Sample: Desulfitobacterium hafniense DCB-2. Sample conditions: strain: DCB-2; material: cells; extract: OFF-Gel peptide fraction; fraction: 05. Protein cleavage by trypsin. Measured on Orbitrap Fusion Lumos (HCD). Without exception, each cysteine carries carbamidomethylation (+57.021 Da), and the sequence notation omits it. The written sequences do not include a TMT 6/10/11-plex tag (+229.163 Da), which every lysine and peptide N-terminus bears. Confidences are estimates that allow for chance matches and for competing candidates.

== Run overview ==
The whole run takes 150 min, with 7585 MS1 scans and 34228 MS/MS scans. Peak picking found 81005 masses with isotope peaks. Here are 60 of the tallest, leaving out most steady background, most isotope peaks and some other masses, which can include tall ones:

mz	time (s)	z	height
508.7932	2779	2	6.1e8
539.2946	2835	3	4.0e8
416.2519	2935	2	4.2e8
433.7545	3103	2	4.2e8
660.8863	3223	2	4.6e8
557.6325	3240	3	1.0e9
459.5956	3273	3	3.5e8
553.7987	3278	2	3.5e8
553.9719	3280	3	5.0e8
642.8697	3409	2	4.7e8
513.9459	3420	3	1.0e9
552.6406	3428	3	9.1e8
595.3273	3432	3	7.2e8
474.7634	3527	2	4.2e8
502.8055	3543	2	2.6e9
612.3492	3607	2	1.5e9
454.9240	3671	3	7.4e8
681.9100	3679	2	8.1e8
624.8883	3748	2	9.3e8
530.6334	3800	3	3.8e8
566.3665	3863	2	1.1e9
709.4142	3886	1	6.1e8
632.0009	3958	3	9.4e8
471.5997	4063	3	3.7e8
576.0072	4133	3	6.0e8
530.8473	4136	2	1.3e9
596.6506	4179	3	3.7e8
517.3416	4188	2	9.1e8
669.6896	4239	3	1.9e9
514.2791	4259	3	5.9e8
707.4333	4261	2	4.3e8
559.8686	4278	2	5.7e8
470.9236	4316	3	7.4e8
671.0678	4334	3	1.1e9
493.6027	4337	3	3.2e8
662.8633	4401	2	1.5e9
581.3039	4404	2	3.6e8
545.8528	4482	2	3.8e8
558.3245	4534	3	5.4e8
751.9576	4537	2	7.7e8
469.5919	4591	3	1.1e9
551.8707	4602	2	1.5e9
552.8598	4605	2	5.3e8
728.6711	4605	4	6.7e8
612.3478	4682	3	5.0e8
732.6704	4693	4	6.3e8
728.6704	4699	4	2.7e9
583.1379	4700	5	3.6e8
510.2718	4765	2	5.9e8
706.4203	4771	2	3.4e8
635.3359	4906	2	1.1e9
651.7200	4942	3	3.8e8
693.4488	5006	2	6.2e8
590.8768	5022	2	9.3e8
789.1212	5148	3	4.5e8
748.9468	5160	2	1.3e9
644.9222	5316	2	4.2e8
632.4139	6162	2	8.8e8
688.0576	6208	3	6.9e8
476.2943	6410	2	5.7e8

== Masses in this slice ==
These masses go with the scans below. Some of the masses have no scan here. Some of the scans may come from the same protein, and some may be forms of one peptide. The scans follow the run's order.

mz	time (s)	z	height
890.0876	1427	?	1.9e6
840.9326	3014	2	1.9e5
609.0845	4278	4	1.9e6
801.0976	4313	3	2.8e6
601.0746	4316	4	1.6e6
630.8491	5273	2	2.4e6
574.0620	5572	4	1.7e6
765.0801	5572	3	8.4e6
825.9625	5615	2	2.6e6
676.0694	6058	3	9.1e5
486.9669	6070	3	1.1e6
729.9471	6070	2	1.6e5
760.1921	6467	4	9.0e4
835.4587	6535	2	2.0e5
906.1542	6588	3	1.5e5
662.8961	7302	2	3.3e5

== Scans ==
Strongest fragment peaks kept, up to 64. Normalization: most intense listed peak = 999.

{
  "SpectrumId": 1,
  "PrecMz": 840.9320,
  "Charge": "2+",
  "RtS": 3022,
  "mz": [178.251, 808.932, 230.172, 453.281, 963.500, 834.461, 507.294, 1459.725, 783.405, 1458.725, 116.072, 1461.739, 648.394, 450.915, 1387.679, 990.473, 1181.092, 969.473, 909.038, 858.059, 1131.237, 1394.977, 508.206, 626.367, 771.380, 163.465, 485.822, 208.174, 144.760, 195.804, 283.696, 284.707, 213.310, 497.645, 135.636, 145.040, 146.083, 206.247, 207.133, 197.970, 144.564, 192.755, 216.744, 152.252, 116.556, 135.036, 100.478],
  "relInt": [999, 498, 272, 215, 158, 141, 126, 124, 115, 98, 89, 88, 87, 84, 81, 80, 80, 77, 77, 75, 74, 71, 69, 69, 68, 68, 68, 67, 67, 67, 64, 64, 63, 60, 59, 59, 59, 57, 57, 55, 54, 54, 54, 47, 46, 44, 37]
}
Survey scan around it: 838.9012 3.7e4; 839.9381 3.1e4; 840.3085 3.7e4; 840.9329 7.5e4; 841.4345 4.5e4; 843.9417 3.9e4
Best candidate: GM(ox)HFEGEGQSK
Certainty: fairly high
From: OsmC family protein (Dhaf_2780, B8FX85)
Assigned peaks: cleaved tag at 230.172 | y4 at 648.394 | y6 at 834.461 | y7 at 963.500

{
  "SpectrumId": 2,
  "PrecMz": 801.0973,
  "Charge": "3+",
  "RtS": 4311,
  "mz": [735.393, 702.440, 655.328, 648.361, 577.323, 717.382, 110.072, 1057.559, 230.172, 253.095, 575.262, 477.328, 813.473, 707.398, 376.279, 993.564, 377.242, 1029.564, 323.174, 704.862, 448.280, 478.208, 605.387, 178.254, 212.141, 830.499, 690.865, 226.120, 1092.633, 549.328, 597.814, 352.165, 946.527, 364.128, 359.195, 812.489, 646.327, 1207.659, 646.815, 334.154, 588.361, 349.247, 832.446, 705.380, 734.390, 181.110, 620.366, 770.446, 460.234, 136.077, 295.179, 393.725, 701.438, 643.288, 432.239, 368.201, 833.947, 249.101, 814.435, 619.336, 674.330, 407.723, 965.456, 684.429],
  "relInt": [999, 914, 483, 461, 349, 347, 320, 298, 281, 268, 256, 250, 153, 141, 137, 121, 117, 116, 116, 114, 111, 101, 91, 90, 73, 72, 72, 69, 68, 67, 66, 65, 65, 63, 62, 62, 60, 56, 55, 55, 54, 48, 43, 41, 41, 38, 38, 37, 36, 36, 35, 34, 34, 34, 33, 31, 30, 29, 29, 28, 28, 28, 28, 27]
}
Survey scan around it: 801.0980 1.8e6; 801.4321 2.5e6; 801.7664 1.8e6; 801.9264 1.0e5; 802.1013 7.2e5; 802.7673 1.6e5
Best candidate: FAEASPPQHDVYQPQTK
Certainty: high
From: Prokaryotic membrane lipoprotein lipid attachment site profile (Dhaf_4875, B8G0D3)
Assigned peaks: imm. H at 110.072 | imm. Y at 136.077 | internal PQ at 226.120 | cleaved tag at 230.172 | internal HD at 253.095 | internal PPQ at 323.174 | a1 at 349.247 | internal HDV at 352.165 | y1 at 376.279 | b1 at 377.242 | b2 at 448.280 | internal PPQH at 460.234 | y2 at 477.328 | internal PQHD at 478.208 | a3 at 549.328 | internal PPQHD at 575.262 | b3 at 577.323 | y3-NH3 at 588.361 | b9²⁺ at 597.814 | y3 at 605.387 | a4 at 620.366 | b10-H2O²⁺ at 646.327 | b10-NH3²⁺ at 646.815 | b4 at 648.361 | b10²⁺ at 655.328 | internal PPQHDV at 674.330 | y4-H2O at 684.429 | y4 at 702.440 | b11²⁺ at 704.862 | a5 at 707.398 | b5-H2O at 717.382 | b5 at 735.393 | y5-H2O at 812.489 | y5-NH3 at 813.473 | b6-H2O at 814.435 | y5 at 830.499 | b6 at 832.446 | y12²⁺ at 833.947 | y6 at 993.564 | a8 at 1029.564 | b8 at 1057.559 | y7 at 1092.633 | y8 at 1207.659

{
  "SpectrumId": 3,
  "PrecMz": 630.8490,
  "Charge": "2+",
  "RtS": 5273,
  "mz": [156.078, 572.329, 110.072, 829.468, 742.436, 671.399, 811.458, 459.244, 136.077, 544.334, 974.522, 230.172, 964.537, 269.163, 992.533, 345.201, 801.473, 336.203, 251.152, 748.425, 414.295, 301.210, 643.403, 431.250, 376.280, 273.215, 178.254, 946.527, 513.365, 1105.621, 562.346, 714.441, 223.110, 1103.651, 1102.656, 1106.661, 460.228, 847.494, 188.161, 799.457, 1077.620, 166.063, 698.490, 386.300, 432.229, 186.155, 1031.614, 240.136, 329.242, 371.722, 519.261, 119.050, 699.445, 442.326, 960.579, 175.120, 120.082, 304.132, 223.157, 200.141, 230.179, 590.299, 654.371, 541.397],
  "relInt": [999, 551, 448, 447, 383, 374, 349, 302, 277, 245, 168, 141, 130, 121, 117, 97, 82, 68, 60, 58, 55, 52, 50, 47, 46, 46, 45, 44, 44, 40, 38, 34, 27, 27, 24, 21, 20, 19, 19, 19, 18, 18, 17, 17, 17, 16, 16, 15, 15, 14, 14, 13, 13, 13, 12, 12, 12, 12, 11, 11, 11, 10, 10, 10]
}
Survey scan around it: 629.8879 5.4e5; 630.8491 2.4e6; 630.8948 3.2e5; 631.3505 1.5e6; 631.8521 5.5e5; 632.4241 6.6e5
Best candidate: DNIVASYLH
Certainty: high
From: Cobyrinate a,c-diamide synthase (cbiA, Q24Q43)
Assigned peaks: imm. H at 110.072 | imm. Y at 136.077 | y1 at 156.078 | cleaved tag at 230.172 | y2-H2O at 251.152 | y2 at 269.163 | b1 at 345.201 | a2 at 431.250 | y3 at 432.229 | b2 at 459.244 | y4 at 519.261 | a3 at 544.334 | b3 at 572.329 | y5 at 590.299 | a4 at 643.403 | b4-NH3 at 654.371 | b4 at 671.399 | a5 at 714.441 | b5 at 742.436 | a6 at 801.473 | b6-H2O at 811.458 | b6 at 829.468 | a7 at 964.537 | b7-H2O at 974.522 | b7 at 992.533 | a8 at 1077.620 | b8 at 1105.621

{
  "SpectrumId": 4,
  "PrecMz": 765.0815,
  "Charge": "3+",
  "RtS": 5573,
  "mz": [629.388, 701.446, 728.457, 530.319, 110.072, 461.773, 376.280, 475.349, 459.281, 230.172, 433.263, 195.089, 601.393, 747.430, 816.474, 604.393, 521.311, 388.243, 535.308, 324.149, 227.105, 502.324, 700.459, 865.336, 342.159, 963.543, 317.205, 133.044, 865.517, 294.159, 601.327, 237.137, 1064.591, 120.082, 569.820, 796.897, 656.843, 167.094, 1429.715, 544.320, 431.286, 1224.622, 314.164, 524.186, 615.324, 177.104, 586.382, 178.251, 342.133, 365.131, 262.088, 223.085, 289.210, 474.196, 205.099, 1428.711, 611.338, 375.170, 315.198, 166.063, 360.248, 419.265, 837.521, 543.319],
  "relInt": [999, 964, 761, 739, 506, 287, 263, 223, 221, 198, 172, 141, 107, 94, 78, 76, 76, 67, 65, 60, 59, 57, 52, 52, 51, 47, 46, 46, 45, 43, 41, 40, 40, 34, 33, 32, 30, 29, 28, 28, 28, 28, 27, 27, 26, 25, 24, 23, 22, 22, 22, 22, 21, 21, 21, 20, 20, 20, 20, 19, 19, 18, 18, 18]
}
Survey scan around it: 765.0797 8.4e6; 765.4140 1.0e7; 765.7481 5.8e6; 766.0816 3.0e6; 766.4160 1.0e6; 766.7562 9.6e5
Best candidate: SAAAVVHGFCTFDPEVK
Certainty: high
From: Cobyrinate a,c-diamide synthase (cbiA, Q24Q43)
Assigned peaks: imm. H at 110.072 | imm. F at 120.082 | imm. C(cam) at 133.044 | internal HG-CO at 167.094 | internal GF-CO at 177.104 | internal HG at 195.089 | internal GF at 205.099 | internal PE at 227.105 | cleaved tag at 230.172 | internal VH at 237.137 | internal CT at 262.088 | a1 at 289.210 | internal VHG at 294.159 | b1 at 317.205 | internal DPE at 342.133 | internal HGF at 342.159 | a2 at 360.248 | internal GFC at 365.131 | y1 at 376.280 | b2 at 388.243 | a3 at 431.286 | b7²⁺ at 433.263 | b3 at 459.281 | b8²⁺ at 461.773 | y2 at 475.349 | a4 at 502.324 | internal CTFD at 524.186 | b4 at 530.319 | b9²⁺ at 535.308 | y3-H2O at 586.382 | a5 at 601.393 | y3 at 604.393 | b10²⁺ at 615.324 | b5 at 629.388 | b11-H2O²⁺ at 656.843 | a6 at 700.459 | y4 at 701.446 | b6 at 728.457 | b13²⁺ at 796.897 | y5 at 816.474 | a7 at 837.521 | b7 at 865.517 | y6 at 963.543 | y7 at 1064.591 | y8 at 1224.622 | y10 at 1428.711 | y10 iso1 at 1429.715

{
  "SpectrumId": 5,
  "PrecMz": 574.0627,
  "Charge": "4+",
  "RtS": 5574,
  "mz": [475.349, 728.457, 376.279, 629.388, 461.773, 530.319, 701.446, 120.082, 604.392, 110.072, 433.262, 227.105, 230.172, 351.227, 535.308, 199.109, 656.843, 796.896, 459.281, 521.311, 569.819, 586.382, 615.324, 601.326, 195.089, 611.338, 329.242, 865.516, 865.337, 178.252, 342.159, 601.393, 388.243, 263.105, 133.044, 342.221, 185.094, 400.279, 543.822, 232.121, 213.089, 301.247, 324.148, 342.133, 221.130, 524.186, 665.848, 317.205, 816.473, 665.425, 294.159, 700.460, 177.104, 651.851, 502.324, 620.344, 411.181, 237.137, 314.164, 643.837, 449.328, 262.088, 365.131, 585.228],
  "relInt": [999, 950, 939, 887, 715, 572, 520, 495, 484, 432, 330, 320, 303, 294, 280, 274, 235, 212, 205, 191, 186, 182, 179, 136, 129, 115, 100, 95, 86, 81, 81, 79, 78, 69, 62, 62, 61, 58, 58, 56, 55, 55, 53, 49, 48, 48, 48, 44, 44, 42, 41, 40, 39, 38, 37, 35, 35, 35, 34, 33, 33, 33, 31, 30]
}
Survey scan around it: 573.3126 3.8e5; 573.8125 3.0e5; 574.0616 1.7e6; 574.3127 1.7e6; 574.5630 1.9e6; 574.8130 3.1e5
The same neutral mass as scan 4, in a different charge state and at about the same time. The peaks in common include that scan's b9²⁺, b10²⁺, b13²⁺, y1, y2, y3, y4 and y5.
Best candidate: SAAAVVHGFCTFDPEVK
Certainty: high
From: Cobyrinate a,c-diamide synthase (cbiA, Q24Q43)
Assigned peaks: imm. H at 110.072 | imm. F at 120.082 | imm. C(cam) at 133.044 | internal DP-CO at 185.094 | internal HG at 195.089 | internal PE-CO at 199.109 | internal DP at 213.089 | internal PE at 227.105 | cleaved tag at 230.172 | internal VH at 237.137 | internal CT at 262.088 | internal FD at 263.105 | internal VHG at 294.159 | b1 at 317.205 | internal DPE at 342.133 | internal HGF at 342.159 | y4-H2O²⁺ at 342.221 | y4²⁺ at 351.227 | internal GFC at 365.131 | y1 at 376.279 | b2 at 388.243 | b7²⁺ at 433.262 | b3 at 459.281 | b8²⁺ at 461.773 | y2 at 475.349 | a4 at 502.324 | internal CTFD at 524.186 | b4 at 530.319 | b9²⁺ at 535.308 | y3-H2O at 586.382 | a5 at 601.393 | y3 at 604.392 | b10²⁺ at 615.324 | b5 at 629.388 | b11-H2O²⁺ at 656.843 | b11²⁺ at 665.848 | a6 at 700.460 | y4 at 701.446 | b6 at 728.457 | b13²⁺ at 796.896 | y5 at 816.473 | b7 at 865.516

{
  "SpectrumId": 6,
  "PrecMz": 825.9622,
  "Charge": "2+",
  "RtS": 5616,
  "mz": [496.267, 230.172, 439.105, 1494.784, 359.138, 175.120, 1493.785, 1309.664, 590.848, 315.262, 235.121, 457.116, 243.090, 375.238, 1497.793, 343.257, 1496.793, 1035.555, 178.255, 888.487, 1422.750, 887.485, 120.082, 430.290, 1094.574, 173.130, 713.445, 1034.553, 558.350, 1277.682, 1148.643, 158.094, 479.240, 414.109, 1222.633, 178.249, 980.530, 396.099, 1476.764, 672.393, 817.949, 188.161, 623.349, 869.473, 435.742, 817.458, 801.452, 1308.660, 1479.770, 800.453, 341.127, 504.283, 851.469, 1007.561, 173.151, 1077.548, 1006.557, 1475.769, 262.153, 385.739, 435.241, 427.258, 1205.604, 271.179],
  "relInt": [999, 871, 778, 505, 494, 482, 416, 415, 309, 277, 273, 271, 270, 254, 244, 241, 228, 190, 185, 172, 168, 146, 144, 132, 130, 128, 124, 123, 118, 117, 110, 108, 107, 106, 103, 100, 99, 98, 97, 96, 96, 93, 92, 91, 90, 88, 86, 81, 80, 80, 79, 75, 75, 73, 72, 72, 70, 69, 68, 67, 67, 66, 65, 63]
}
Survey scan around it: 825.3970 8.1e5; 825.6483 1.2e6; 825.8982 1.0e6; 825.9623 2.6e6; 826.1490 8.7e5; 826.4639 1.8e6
Best candidate: LSQNQSFLESLR
Certainty: high
From: Cobyrinate a,c-diamide synthase (cbiA, Q24Q43)
Assigned peaks: imm. F at 120.082 | y1-NH3 at 158.094 | y1 at 175.120 | cleaved tag at 230.172 | y2-NH3 at 271.179 | a1 at 315.262 | b1 at 343.257 | y3 at 375.238 | b2 at 430.290 | y4 at 504.283 | b3 at 558.350 | b4 at 672.393 | b5 at 800.453 | y7 at 851.469 | b6-H2O at 869.473 | b6 at 887.485 | a7 at 1006.557 | a7 iso1 at 1007.561 | b7 at 1034.553 | y11 at 1308.660

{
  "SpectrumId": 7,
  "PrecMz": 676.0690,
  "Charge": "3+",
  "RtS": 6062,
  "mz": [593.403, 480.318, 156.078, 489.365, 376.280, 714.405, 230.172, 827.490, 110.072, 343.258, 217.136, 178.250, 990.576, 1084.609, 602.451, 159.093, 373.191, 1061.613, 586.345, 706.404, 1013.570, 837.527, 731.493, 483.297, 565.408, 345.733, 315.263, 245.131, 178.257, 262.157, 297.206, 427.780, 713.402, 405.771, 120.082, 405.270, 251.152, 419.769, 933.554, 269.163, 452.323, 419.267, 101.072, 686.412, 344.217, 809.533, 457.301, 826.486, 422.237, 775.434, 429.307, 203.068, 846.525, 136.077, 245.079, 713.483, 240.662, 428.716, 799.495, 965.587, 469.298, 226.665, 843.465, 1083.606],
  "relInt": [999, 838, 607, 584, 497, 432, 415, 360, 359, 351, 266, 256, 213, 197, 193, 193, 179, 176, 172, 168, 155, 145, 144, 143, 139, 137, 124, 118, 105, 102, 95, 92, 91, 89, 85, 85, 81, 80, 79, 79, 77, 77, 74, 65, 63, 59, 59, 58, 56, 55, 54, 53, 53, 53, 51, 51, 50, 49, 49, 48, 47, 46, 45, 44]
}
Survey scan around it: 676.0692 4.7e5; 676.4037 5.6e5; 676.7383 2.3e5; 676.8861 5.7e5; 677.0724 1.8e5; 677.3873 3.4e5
Best candidate: IHLPFQAGSDEILK
Certainty: high
From: tRNA-2-methylthio-N(6)-dimethylallyladenosine synthase (miaB, Q24X58)
Assigned peaks: imm. Q at 101.072 | imm. H at 110.072 | imm. F at 120.082 | internal SD at 203.068 | internal PF-CO at 217.136 | cleaved tag at 230.172 | b2²⁺ at 240.662 | internal DE at 245.079 | internal PF at 245.131 | internal HL at 251.152 | b3²⁺ at 297.206 | a1 at 315.263 | b1 at 343.258 | b4²⁺ at 345.733 | internal PFQ at 373.191 | y1 at 376.280 | b5²⁺ at 419.267 | b5²⁺ iso1 at 419.769 | a2 at 452.323 | b2 at 480.318 | b6²⁺ at 483.297 | y2 at 489.365 | a3 at 565.408 | b3 at 593.403 | y3 at 602.451 | y4-H2O at 713.483 | y4 at 731.493 | a5 at 809.533 | b5 at 837.527 | y5 at 846.525 | y6 at 933.554 | b6 at 965.587 | y7 at 990.576 | y8 at 1061.613

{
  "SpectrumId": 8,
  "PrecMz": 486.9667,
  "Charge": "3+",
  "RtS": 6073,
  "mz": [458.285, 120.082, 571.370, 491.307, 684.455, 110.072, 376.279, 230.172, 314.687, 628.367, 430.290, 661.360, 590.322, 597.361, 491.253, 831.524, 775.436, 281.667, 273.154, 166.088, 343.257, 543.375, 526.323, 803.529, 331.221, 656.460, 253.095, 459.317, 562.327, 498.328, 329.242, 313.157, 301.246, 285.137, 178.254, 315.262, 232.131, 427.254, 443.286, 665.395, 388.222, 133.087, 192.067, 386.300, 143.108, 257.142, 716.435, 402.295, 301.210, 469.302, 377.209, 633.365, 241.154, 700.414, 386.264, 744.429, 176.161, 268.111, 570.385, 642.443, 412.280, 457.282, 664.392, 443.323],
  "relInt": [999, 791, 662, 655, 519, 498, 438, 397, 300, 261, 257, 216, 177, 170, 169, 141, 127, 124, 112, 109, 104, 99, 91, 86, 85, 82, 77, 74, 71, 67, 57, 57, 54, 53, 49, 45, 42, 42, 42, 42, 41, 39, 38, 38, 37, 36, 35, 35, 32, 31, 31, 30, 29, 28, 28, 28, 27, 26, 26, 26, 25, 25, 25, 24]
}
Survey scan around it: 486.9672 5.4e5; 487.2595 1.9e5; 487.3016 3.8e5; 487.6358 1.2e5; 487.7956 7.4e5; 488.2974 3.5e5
Best candidate: LDILFHDK
Certainty: high
From: DNA polymerase beta domain protein region (Dhaf_0347, B8G1P1)
Assigned peaks: imm. H at 110.072 | imm. F at 120.082 | cleaved tag at 230.172 | internal HD at 253.095 | internal FH-CO at 257.142 | internal FH at 285.137 | y3²⁺ at 314.687 | a1 at 315.262 | b1 at 343.257 | y1 at 376.279 | y4²⁺ at 388.222 | a2 at 430.290 | b2 at 458.285 | y2 at 491.307 | a3 at 543.375 | b3 at 571.370 | y3 at 628.367 | a4 at 656.460 | b4 at 684.455 | y4 at 775.436 | a5 at 803.529 | b5 at 831.524

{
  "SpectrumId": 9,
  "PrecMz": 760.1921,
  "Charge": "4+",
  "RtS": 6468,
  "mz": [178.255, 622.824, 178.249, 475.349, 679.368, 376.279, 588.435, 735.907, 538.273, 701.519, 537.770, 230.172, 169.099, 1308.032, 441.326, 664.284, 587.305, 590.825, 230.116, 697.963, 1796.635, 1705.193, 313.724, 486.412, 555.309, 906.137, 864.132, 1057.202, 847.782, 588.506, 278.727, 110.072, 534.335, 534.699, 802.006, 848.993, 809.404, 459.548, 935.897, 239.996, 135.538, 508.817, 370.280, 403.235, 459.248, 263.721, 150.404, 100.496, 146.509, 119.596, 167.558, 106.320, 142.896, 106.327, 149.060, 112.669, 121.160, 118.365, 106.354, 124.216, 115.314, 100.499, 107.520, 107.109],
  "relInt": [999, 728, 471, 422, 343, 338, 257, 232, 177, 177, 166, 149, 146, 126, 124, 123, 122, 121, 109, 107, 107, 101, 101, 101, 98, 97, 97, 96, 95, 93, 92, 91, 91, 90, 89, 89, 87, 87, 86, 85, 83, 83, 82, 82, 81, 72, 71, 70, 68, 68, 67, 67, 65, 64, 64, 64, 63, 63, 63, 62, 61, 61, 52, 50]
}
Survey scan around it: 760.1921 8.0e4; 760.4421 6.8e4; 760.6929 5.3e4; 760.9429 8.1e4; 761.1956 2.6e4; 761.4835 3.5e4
Best candidate: AFVM(ox)NHEVAILVPSPAASQELIVK
Certainty: fairly high
From: phospholipase D (Dhaf_2987, B8FYT7)
Assigned peaks: imm. H at 110.072 | internal AAS at 230.116 | cleaved tag at 230.172 | y1 at 376.279 | y2 at 475.349 | b7²⁺ at 537.770 | b7²⁺ iso1 at 538.273 | b8²⁺ at 587.305 | y3 at 588.435 | b9²⁺ at 622.824 | b10²⁺ at 679.368 | y4 at 701.519 | b11²⁺ at 735.907

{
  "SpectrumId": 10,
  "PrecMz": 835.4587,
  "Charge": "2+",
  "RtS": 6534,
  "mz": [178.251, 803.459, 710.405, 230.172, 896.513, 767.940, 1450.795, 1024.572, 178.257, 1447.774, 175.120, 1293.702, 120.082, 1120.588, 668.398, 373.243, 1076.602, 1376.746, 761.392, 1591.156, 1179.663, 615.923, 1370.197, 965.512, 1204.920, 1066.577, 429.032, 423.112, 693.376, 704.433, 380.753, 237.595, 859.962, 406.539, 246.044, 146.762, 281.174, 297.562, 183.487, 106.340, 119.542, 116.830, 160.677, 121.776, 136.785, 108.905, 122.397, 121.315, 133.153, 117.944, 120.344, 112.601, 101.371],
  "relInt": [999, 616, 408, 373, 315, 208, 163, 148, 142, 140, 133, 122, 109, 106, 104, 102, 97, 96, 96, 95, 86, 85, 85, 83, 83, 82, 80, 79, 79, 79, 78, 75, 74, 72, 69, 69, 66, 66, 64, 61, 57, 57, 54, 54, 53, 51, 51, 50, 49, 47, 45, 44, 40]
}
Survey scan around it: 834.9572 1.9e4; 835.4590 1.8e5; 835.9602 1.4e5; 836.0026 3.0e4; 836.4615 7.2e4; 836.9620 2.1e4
Best candidate: M(ox)NLQLDQIFFR
Certainty: high
From: Geranylgeranyl pyrophosphate synthase-like protein (Dhaf_0098, B8FY62)
Assigned peaks: imm. F at 120.082 | y1 at 175.120 | cleaved tag at 230.172 | b4-CH4SO at 668.398 | y5-NH3 at 693.376 | y5 at 710.405 | precursor-CH4SO²⁺ at 803.459 | b6-CH4SO at 896.513 | b7-CH4SO at 1024.572 | y8 at 1066.577 | y9 at 1179.663 | y10 at 1293.702

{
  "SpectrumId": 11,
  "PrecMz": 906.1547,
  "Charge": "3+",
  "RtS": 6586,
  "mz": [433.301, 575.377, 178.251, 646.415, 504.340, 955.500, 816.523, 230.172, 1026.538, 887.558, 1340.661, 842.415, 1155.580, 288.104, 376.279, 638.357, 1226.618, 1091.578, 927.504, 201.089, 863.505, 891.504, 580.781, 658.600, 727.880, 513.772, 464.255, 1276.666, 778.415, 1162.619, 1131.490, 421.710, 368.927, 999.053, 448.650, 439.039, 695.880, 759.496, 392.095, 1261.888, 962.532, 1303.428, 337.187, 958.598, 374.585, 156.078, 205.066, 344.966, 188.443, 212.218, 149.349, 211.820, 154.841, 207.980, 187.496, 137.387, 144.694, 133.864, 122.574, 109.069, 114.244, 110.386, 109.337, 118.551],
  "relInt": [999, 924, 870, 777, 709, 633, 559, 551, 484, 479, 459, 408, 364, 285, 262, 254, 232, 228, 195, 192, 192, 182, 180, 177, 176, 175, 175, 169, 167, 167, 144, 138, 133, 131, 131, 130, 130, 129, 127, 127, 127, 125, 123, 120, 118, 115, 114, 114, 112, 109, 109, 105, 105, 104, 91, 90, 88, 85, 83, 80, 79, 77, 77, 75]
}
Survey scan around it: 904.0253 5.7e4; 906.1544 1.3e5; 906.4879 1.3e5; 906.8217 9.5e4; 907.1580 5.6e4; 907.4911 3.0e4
Best candidate: FFNM(ox)GIAEANLM(ox)GTAAGLAAAGK
Certainty: high
From: Transketolase central region (Dhaf_4744, B8FYY7)
Assigned peaks: internal AE at 201.089 | internal M(ox)G at 205.066 | cleaved tag at 230.172 | y1 at 376.279 | y2 at 433.301 | y3 at 504.340 | y4 at 575.377 | b3 at 638.357 | y5 at 646.415 | y6 at 759.496 | b5-CH4SO at 778.415 | y7 at 816.523 | b5 at 842.415 | y8 at 887.558 | b6-CH4SO at 891.504 | a6 at 927.504 | b6 at 955.500 | y9 at 958.598 | b7 at 1026.538 | b8-CH4SO at 1091.578 | b8 at 1155.580 | b9-CH4SO at 1162.619 | b9 at 1226.618 | b10-CH4SO at 1276.666 | b10 at 1340.661

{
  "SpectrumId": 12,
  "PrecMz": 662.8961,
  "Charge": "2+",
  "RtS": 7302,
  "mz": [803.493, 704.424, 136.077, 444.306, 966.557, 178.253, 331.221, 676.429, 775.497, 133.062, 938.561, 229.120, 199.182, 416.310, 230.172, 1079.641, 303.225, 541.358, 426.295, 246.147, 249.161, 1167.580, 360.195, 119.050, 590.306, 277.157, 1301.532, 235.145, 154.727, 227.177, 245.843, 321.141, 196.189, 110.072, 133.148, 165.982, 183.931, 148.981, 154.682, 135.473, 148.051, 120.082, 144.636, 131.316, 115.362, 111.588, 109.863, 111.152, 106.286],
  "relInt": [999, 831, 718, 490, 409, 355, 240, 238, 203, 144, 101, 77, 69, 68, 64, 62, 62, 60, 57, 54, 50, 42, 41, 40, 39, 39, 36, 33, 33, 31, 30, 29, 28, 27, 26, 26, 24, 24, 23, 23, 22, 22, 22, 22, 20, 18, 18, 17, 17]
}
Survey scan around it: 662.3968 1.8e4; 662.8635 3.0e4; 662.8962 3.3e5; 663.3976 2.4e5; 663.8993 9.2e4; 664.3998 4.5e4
Best candidate: TLPYVYLLN
Certainty: high
From: Geranylgeranyl pyrophosphate synthase-like protein (Dhaf_0098, B8FY62)
Assigned peaks: y1 at 133.062 | imm. Y at 136.077 | internal LL-CO at 199.182 | internal LL at 227.177 | y2-NH3 at 229.120 | cleaved tag at 230.172 | y2 at 246.147 | internal YL-CO at 249.161 | internal YL at 277.157 | a1 at 303.225 | b1 at 331.221 | internal PYV at 360.195 | a2 at 416.310 | b2-H2O at 426.295 | b2 at 444.306 | b3 at 541.358 | a4 at 676.429 | b4 at 704.424 | a5 at 775.497 | b5 at 803.493 | a6 at 938.561 | b6 at 966.557 | b7 at 1079.641

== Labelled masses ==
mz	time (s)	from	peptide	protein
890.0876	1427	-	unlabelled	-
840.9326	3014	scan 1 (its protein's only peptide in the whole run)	GM(ox)HFEGEGQSK	OsmC family protein (B8FX85) (rests on one peptide)
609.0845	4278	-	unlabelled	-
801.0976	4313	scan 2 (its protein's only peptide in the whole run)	FAEASPPQHDVYQPQTK	Prokaryotic membrane lipoprotein lipid attachment site profile (B8G0D3) (rests on one peptide)
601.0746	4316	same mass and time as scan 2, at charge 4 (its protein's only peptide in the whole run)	FAEASPPQHDVYQPQTK	Prokaryotic membrane lipoprotein lipid attachment site profile (B8G0D3) (rests on one peptide)
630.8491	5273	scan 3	DNIVASYLH	cbiA
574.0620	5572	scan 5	SAAAVVHGFCTFDPEVK	cbiA
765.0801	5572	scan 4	SAAAVVHGFCTFDPEVK	cbiA
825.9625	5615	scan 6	LSQNQSFLESLR	cbiA
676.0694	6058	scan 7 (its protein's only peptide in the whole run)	IHLPFQAGSDEILK	miaB (rests on one peptide)
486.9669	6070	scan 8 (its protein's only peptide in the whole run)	LDILFHDK	DNA polymerase beta domain protein region (B8G1P1) (rests on one peptide)
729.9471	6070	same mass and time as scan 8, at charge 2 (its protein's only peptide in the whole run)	LDILFHDK	DNA polymerase beta domain protein region (B8G1P1) (rests on one peptide)
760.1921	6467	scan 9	AFVM(ox)NHEVAILVPSPAASQELIVK	phospholipase D (B8FYT7)
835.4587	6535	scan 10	M(ox)NLQLDQIFFR	Geranylgeranyl pyrophosphate synthase-like protein (B8FY62)
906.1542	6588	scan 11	FFNM(ox)GIAEANLM(ox)GTAAGLAAAGK	Transketolase central region (B8FYY7)
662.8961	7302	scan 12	TLPYVYLLN	Geranylgeranyl pyrophosphate synthase-like protein (B8FY62)

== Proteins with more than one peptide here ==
- Scans 3, 4, 5 and 6: 3 peptides of Cobyrinate a,c-diamide synthase (cbiA, Q24Q43). These scans cover residues 133-149, 341-352 and 462-470 of its 491 residues.
- Scans 10 and 12: 2 peptides of Geranylgeranyl pyrophosphate synthase-like protein (Dhaf_0098, B8FY62). These scans cover residues 1-11 and 229-237 of its 318 residues.